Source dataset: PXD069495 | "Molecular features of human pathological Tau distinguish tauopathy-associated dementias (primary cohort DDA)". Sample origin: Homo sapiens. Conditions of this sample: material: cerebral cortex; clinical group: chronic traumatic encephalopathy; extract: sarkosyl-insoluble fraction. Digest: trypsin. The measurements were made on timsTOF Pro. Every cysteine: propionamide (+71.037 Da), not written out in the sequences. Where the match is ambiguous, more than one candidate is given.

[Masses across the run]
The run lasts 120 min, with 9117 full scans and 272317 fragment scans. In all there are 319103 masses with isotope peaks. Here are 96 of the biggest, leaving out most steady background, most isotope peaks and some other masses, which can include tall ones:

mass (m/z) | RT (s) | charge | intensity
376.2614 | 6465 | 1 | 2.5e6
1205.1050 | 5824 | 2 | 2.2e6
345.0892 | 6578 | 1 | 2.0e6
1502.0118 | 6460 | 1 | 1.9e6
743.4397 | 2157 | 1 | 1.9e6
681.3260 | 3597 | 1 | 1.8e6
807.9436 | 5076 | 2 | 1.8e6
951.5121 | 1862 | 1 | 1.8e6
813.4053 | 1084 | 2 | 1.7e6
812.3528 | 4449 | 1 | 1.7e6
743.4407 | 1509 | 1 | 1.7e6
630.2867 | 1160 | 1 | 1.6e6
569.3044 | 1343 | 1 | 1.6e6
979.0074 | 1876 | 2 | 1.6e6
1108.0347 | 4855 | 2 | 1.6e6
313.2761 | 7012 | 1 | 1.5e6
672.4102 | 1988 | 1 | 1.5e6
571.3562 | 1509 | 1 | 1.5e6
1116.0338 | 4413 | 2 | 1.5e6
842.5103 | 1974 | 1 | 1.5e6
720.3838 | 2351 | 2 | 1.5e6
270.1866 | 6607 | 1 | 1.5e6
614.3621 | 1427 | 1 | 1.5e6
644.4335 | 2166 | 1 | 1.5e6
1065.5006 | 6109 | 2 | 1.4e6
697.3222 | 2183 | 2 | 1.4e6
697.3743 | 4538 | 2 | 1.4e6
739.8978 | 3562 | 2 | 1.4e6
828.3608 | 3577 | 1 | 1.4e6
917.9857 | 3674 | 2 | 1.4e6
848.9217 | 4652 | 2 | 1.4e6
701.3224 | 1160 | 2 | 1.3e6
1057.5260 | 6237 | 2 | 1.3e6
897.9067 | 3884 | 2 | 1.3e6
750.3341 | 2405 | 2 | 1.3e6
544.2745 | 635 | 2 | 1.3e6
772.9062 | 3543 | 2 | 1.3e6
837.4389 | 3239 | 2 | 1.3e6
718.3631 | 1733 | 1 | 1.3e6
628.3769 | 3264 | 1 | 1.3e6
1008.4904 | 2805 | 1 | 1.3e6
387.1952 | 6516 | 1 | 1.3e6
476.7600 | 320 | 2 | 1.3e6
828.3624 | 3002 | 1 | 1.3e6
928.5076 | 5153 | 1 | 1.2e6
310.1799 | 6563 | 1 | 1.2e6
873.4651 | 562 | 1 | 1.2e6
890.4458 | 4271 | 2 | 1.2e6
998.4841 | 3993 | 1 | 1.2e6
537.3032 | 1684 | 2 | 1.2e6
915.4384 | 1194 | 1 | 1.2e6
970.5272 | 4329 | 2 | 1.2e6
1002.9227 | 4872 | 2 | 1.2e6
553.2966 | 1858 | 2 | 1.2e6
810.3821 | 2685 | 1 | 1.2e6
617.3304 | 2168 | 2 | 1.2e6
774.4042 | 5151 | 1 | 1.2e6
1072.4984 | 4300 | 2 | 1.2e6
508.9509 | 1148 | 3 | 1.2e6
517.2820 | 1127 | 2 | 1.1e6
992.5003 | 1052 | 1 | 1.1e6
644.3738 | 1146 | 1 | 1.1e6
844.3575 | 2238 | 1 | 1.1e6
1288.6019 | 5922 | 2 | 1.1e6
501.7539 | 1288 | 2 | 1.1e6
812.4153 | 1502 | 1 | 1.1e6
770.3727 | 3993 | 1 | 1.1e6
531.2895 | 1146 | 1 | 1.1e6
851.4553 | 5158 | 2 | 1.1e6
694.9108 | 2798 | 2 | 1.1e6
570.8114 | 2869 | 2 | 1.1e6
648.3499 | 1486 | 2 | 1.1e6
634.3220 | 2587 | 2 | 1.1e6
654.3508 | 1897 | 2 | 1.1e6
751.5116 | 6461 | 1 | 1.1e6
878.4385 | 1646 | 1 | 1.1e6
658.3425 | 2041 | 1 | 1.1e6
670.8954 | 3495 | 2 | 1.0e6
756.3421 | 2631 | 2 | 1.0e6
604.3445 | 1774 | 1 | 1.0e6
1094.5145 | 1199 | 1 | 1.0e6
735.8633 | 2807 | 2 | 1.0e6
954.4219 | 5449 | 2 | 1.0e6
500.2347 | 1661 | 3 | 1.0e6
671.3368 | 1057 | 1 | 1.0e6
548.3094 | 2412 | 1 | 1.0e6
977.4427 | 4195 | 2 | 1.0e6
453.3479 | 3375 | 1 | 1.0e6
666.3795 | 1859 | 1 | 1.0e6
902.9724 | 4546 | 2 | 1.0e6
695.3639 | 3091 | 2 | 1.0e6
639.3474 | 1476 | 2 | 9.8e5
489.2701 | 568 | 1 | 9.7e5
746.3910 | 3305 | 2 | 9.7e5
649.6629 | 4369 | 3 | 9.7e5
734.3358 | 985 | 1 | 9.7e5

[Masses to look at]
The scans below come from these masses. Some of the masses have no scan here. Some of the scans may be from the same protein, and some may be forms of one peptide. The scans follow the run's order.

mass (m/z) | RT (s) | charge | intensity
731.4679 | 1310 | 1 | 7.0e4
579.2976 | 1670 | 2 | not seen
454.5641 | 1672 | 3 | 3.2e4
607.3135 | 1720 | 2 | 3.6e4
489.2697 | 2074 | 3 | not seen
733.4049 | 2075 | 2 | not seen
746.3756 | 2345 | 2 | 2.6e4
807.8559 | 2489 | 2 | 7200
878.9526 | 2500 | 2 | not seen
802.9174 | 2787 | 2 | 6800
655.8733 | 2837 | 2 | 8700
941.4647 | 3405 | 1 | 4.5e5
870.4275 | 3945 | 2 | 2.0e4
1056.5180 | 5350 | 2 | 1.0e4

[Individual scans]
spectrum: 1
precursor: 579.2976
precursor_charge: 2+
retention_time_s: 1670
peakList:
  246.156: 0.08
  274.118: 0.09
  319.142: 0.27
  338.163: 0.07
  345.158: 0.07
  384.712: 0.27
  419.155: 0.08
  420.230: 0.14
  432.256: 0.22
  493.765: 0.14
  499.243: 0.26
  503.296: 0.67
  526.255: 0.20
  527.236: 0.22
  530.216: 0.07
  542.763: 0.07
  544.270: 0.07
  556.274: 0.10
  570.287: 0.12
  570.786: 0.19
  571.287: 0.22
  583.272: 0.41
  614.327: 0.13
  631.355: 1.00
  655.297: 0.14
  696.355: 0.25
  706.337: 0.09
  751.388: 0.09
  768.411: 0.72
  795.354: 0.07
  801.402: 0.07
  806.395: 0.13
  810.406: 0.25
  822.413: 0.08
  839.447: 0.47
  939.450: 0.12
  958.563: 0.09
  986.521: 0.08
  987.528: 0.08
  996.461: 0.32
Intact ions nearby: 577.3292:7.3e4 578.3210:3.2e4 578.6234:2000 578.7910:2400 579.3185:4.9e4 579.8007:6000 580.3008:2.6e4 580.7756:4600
Matched peaks:
y(2) 246.16
y(4) 432.26
y(5) 503.30
y(6) 631.36
y(7) 768.41
y(7) 2+ 384.71
y(8) 839.45
y(8) 2+ 420.23
y(9) 986.52
y(9) 2+ 493.77
b(3) 319.14
b(5) 527.24
b(6) 655.30
y(6)-NH3 614.33
y(7)-NH3 751.39
y(8)-NH3 822.41
b(8)-H2O 795.35
a(5) 499.24
precursor-H2O 2+ 570.29
precursor-NH3 2+ 570.79
precursor-NH3 2+ 13C 571.29
y(9) 13C 987.53
Candidate: GNFAHQASVAR
Probability: 99%
Alternatives: none in contention
Protein: Tripeptidyl-peptidase 1 (TPP1, O14773)

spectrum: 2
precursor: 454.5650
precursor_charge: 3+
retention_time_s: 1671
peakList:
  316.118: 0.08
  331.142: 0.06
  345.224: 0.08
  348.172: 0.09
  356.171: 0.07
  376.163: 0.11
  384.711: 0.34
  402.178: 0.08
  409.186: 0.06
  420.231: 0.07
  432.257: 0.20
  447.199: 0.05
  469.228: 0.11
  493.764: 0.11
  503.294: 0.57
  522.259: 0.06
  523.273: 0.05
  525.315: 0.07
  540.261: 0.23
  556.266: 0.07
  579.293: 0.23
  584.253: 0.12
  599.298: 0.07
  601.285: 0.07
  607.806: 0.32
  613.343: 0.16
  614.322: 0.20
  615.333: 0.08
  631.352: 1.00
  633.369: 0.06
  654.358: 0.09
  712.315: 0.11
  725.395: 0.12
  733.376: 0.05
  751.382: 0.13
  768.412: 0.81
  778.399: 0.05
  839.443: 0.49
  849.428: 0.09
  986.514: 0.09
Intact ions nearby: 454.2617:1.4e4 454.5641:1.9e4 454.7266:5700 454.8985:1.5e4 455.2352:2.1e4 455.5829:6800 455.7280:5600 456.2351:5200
Relative to scan 1, the neutral mass is about 204.09 Da heavier. The peaks in common include scan 1's y(5), y(6), y(7), y(7) 2+, y(8), y(8) 2+, y(9) and y(9) 2+.
Matched peaks:
y(3) 345.22
y(4) 432.26
y(5) 503.29
y(6) 631.35
y(7) 768.41
y(7) 2+ 384.71
y(8) 839.44
y(8) 2+ 420.23
y(9) 986.51
y(9) 2+ 493.76
y(11) 2+ 579.29
y(12) 2+ 607.81
b(4) 376.16
y(6)-H2O 613.34
y(6)-NH3 614.32
y(7)-NH3 751.38
y(12)-NH3 2+ 599.30
int. FAH 356.17
Candidate: FGGNFAHQASVAR
Probability: 99%
Alternatives: none in contention
Protein: Tripeptidyl-peptidase 1 (TPP1, O14773)

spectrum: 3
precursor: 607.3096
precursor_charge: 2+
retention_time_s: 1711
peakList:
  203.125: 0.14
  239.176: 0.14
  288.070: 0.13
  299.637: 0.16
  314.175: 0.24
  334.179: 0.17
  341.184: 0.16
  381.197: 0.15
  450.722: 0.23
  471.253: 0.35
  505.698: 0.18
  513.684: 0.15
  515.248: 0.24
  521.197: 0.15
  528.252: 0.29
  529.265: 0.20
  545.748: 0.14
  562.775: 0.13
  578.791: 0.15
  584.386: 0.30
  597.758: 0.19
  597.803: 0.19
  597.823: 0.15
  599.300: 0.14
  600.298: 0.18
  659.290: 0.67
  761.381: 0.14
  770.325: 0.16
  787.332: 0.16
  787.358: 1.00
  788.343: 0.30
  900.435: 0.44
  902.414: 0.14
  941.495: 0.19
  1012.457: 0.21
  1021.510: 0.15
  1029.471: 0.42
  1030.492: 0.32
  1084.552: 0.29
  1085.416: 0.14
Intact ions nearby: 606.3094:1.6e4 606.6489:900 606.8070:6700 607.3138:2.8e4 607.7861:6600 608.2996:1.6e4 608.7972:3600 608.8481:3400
Matched peaks:
y(4) 528.25
y(5) 659.29
y(6) 787.36
y(7) 900.44
y(7) 2+ 450.72
y(8) 1029.47
y(8) 2+ 515.25
b(3) 314.18
b(8) 902.41
y(3)-H2O 381.20
y(6)-NH3 770.33
y(8)-NH3 1012.46
y(9)-H2O 2+ 562.78
Candidate: ALELQMESHR
Probability: 99%
Alternatives: none in contention
Protein: Kinesin heavy chain isoform 5A (KIF5A, Q12840)

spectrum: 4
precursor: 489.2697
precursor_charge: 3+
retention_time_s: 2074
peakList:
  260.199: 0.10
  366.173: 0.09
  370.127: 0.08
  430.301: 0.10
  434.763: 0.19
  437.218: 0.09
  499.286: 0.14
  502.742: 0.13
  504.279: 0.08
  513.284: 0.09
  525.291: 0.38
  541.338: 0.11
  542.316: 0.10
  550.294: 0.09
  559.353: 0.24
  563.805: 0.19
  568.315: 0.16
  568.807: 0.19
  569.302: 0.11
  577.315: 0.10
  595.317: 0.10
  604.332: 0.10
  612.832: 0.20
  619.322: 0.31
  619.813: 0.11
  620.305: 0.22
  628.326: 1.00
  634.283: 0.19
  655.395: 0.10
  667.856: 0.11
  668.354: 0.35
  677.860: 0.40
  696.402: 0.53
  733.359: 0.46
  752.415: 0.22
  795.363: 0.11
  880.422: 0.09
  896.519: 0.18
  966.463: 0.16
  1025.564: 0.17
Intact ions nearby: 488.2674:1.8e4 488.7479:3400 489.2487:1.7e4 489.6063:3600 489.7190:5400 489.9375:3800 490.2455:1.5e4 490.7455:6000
Matched peaks:
y(2) 260.20
y(4) 430.30
y(6) 696.40
y(8) 896.52
y(9) 1025.56
y(9) 2+ 513.28
y(10) 2+ 577.32
y(11) 2+ 612.83
y(5)-H2O 541.34
y(5)-NH3 542.32
y(9)-H2O 2+ 504.28
y(10)-H2O 2+ 568.32
y(10)-NH3 2+ 568.81
y(12)-H2O 2+ 667.86
y(12)-NH3 2+ 668.35
Candidate: LQAQETVHEVALK
Probability: 99%
Alternatives: none in contention
Protein: Kinesin heavy chain isoform 5A (KIF5A, Q12840)

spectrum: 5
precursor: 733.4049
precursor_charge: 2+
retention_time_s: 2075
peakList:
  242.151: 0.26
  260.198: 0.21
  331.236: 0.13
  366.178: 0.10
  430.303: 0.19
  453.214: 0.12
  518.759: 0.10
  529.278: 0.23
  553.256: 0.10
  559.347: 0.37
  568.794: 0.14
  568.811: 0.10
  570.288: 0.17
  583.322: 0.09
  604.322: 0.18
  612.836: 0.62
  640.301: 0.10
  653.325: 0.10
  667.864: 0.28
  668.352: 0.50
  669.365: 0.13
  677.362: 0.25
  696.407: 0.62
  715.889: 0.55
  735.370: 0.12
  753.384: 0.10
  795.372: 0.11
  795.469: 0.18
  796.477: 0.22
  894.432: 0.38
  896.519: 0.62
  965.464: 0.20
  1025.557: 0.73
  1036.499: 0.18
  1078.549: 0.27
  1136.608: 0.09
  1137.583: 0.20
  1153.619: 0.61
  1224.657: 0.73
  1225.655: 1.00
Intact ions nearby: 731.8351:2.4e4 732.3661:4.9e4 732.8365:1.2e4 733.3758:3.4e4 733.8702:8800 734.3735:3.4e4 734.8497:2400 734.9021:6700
Same neutral mass as scan 4, at another charge and at about the same time. The peaks in common include that scan's y(2), y(4), y(6), y(8), y(9) and y(11) 2+.
Matched peaks:
y(2) 260.20
y(3) 331.24
y(4) 430.30
y(5) 559.35
y(6) 696.41
y(7) 795.47
y(8) 896.52
y(9) 1025.56
y(10) 1153.62
y(11) 1224.66
y(11) 2+ 612.84
b(2) 242.15
b(5) 570.29
b(9) 1036.50
b(9) 2+ 518.76
y(10)-NH3 1136.61
y(10)-NH3 2+ 568.79
y(11)-NH3 2+ 604.32
y(12)-H2O 2+ 667.86
y(12)-NH3 2+ 668.35
b(5)-NH3 553.26
b(6)-H2O 653.33
b(7)-NH3 753.38
int. VHE 366.18
y(11) 13C 1225.66
Candidate: LQAQETVHEVALK
Probability: 99%
Alternatives: none in contention
Protein: Kinesin heavy chain isoform 5A (KIF5A, Q12840)

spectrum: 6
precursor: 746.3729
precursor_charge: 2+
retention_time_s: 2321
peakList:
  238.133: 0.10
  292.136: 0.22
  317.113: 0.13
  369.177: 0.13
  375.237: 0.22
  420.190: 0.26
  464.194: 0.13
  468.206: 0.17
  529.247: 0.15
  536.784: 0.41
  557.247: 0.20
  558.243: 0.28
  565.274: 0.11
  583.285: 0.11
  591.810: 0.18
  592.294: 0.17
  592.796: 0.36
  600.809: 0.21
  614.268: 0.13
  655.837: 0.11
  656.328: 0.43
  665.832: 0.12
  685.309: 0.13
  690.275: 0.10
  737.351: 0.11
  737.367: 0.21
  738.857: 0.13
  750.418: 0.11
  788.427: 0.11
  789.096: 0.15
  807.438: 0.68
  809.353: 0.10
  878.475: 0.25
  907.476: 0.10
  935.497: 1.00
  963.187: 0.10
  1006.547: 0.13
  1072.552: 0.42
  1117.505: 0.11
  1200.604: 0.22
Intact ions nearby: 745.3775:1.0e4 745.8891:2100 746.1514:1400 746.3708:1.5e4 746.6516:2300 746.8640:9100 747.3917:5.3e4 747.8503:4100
Matched peaks:
y(3) 375.24
y(6) 750.42
y(7) 807.44
y(8) 878.48
y(9) 935.50
y(10) 1072.55
y(10) 2+ 536.78
y(11) 1200.60
y(11) 2+ 600.81
b(3) 420.19
b(4) 557.25
b(5) 614.27
b(6) 685.31
b(10) 1117.51
y(11)-H2O 2+ 591.81
y(11)-NH3 2+ 592.29
y(12)-H2O 2+ 655.84
y(12)-NH3 2+ 656.33
precursor-H2O 2+ 737.37
Candidate: YQQHGAGLFDVTR
Probability: 99%
Alternatives: none in contention
Protein: Tripeptidyl-peptidase 1 (TPP1, O14773)

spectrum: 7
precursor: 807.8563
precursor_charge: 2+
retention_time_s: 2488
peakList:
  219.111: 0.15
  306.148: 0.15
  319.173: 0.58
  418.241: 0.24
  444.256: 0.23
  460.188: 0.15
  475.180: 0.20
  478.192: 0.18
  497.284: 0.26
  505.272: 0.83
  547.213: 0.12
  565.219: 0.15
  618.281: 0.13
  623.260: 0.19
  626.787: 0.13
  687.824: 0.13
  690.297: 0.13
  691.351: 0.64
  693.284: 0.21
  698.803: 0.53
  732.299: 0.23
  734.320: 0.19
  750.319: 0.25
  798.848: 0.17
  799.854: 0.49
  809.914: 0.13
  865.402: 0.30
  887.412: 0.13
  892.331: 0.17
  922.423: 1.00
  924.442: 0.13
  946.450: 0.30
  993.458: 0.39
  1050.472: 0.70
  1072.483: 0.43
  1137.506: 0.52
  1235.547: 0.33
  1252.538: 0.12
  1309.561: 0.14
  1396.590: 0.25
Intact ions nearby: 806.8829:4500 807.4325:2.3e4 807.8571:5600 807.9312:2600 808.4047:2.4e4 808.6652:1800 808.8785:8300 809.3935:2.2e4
Matched peaks:
y(3) 319.17
y(4) 418.24
y(5) 505.27
y(6) 691.35
y(7) 865.40
y(8) 922.42
y(9) 993.46
y(10) 1050.47
y(11) 1137.51
y(12) 1252.54
y(13) 1309.56
y(14) 1396.59
y(14) 2+ 698.80
y(15) 2+ 734.32
b(2) 219.11
b(3) 306.15
b(5) 478.19
b(6) 565.22
b(8) 693.28
b(9) 750.32
y(14)-NH3 2+ 690.30
b(5)-H2O 460.19
b(6)-H2O 547.21
b(9)-H2O 732.30
precursor-H2O 2+ 798.85
Candidate: FASGDSGAGCWSVSGR
Probability: 99%
Alternatives: none in contention
Protein: Tripeptidyl-peptidase 1 (TPP1, O14773)

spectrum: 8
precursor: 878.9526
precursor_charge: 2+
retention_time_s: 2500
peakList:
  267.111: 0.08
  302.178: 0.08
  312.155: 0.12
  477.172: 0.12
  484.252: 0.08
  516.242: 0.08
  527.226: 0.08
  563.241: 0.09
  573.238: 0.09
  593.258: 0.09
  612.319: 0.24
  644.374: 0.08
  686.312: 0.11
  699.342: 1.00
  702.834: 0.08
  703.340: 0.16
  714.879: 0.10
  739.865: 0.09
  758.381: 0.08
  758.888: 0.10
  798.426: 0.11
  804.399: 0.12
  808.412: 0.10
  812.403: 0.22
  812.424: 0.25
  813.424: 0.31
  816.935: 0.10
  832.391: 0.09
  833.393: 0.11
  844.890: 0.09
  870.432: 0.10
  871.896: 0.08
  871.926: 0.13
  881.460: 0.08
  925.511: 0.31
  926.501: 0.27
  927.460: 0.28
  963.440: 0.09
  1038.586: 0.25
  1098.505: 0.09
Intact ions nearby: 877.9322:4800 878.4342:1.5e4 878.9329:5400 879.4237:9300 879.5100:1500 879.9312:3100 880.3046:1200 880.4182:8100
Matched peaks:
y(4) 484.25
y(5) 612.32
y(6) 699.34
y(7) 812.42
y(8) 925.51
y(9) 1038.59
b(7) 832.39
b(3)-H2O 312.16
b(5)-H2O 573.24
b(8)-H2O 927.46
a(7) 804.40
precursor-NH3 2+ 870.43
int. HE 267.11
Candidate: ELSSCQLLISQHEAK
Probability: 90%
Alternatives: none in contention
Protein: Kinesin heavy chain isoform 5A (KIF5A, Q12840)

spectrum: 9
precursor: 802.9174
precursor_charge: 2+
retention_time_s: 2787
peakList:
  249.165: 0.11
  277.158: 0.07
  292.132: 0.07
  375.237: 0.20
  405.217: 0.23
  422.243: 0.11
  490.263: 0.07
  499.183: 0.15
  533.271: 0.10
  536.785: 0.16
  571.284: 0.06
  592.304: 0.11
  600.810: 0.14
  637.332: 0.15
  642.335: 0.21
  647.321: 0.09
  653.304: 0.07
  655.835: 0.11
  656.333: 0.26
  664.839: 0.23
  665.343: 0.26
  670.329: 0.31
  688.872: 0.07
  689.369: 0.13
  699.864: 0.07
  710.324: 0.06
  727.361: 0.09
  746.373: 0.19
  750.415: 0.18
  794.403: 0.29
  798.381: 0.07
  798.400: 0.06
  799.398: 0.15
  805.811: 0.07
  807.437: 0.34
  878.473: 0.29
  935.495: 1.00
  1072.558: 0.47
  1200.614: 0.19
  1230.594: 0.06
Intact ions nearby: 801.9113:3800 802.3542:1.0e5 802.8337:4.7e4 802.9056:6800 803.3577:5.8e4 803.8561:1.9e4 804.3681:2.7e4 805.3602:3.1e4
Relative to scan 6, this peptide measures about 113.09 Da heavier. Recurring here: that scan's y(6), y(7), y(8), y(9), y(10), y(10) 2+, y(11) and y(11) 2+. Shifted by that mass: scan 6's b(3) to 533.27 (b(4) here), b(4) to 670.33 (b(5) here), b(5) to 727.36 (b(6) here), b(6) to 798.38 (b(7) here), b(10) to 1230.59 (b(11) here).
Matched peaks:
y(3) 375.24
y(4) 490.26
y(5) 637.33
y(6) 750.42
y(7) 807.44
y(8) 878.47
y(9) 935.50
y(10) 1072.56
y(10) 2+ 536.79
y(11) 1200.61
y(11) 2+ 600.81
y(12) 2+ 664.84
y(13) 2+ 746.37
b(2) 277.16
b(3) 405.22
b(4) 533.27
b(5) 670.33
b(6) 727.36
b(7) 798.38
b(11) 1230.59
b(12) 2+ 665.34
y(11)-NH3 2+ 592.30
y(12)-H2O 2+ 655.84
b(5)-NH3 653.30
b(6)-NH3 710.32
b(12)-H2O 2+ 656.33
a(5) 642.34
precursor-NH3 2+ 794.40
int. YQ 292.13
Candidate: LYQQHGAGLFDVTR
Probability: 99%
Alternatives: none in contention
Protein: Tripeptidyl-peptidase 1 (TPP1, O14773)

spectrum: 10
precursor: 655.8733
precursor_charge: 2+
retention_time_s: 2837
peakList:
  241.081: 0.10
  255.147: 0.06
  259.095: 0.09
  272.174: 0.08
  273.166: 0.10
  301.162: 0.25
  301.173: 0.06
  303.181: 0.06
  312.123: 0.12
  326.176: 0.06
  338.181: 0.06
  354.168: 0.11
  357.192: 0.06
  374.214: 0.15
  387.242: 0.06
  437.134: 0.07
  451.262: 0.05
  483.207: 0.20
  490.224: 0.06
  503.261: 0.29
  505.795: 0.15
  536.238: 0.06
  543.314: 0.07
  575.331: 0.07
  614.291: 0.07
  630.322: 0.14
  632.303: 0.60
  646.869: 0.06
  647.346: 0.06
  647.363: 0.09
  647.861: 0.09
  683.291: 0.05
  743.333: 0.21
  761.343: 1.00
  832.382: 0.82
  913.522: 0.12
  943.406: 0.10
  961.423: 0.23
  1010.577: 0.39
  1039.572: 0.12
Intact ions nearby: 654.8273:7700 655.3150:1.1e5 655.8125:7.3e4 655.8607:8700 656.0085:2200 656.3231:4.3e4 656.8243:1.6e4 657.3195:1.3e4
Matched peaks:
y(2) 272.17
y(8) 913.52
y(9) 1010.58
y(9) 2+ 505.80
b(3) 301.16
b(10) 1039.57
y(2)-NH3 255.15
y(10)-NH3 2+ 575.33
a(3) 273.17
precursor-H2O 2+ 646.87
precursor-NH3 2+ 647.36
precursor-NH3 2+ 13C 647.86
Candidate: SGRPPLGFLNPR
Probability: 60%
Alternatives: none in contention
Protein: Tripeptidyl-peptidase 1 (TPP1, O14773), if the peptide is right

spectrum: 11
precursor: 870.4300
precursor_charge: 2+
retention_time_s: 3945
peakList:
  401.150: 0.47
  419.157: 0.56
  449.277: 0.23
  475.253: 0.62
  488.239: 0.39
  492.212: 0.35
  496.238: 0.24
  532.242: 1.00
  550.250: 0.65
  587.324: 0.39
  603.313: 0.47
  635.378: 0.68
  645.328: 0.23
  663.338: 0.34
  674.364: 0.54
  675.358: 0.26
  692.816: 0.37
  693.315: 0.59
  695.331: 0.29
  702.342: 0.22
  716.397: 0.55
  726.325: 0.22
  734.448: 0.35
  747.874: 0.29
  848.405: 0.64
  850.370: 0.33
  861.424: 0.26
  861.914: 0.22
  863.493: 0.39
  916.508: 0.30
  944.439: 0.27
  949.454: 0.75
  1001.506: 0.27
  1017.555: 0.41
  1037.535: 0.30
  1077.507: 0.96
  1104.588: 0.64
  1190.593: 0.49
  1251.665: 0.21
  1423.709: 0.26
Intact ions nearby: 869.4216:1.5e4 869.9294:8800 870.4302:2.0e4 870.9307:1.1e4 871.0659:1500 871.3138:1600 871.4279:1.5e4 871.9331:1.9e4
Matched peaks:
y(5) 587.32
y(6) 674.36
y(7) 848.41
y(8) 949.45
y(9) 1077.51
y(10) 1190.59
b(5) 550.25
b(6) 663.34
b(4)-H2O 419.16
b(5)-H2O 532.24
b(6)-H2O 645.33
precursor-H2O 2+ 861.42
precursor-NH3 2+ 861.91
Candidate: DFSSIIQTCSGNIQR
Probability: 90%
Alternatives: none in contention
Protein: Syntaxin-12 (STX12, Q86Y82)

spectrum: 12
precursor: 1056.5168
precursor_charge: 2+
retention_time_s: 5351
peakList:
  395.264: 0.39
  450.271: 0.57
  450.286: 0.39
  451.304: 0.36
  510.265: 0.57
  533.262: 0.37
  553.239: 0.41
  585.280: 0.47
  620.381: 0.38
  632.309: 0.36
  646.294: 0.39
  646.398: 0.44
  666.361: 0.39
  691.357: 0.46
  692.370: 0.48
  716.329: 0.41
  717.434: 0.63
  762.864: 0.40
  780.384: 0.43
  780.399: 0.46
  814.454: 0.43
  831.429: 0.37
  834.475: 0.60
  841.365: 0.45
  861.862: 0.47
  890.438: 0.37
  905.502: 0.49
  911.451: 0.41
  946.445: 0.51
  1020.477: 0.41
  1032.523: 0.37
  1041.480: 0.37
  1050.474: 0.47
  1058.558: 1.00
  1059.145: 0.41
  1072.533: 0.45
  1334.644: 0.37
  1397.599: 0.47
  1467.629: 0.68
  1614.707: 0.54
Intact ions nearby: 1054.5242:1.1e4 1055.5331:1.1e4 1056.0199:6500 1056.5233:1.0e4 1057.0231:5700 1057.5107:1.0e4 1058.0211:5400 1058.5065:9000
Matched peaks:
y(6) 691.36
y(10) 1050.47
y(15) 1467.63
y(16) 1614.71
Candidate: GLTLLFASGDSGAGCWSVSGR
Probability: 60%
Alternatives: none in contention
Protein: Tripeptidyl-peptidase 1 (TPP1, O14773), if the peptide is right

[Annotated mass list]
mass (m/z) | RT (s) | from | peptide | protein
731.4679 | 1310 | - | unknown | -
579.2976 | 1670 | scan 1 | GNFAHQASVAR | TPP1
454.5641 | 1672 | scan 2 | FGGNFAHQASVAR | TPP1
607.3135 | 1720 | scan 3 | ALELQMESHR | KIF5A
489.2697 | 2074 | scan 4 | LQAQETVHEVALK | KIF5A
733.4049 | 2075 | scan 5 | LQAQETVHEVALK | KIF5A
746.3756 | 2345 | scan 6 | YQQHGAGLFDVTR | TPP1
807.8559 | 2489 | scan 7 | FASGDSGAGCWSVSGR | TPP1
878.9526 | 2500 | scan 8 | ELSSCQLLISQHEAK | KIF5A
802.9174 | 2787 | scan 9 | LYQQHGAGLFDVTR | TPP1
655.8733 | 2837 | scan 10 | SGRPPLGFLNPR (uncertain) | TPP1, if the peptide is right
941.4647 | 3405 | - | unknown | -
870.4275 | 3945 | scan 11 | DFSSIIQTCSGNIQR | STX12
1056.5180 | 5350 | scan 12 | GLTLLFASGDSGAGCWSVSGR (uncertain) | TPP1, if the peptide is right

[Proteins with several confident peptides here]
- Scans 1, 2, 6, 7 and 9: 5 peptides of Tripeptidyl-peptidase 1 (TPP1, O14773). These scans cover residues 247-259, 356-371 and 507-520 of its 563 residues. Scans 10 and 12 may belong here too.
- Scans 3, 4, 5 and 8: 3 peptides of Kinesin heavy chain isoform 5A (KIF5A, Q12840). These scans cover residues 625-639, 671-683 and 698-707 of its 1032 residues.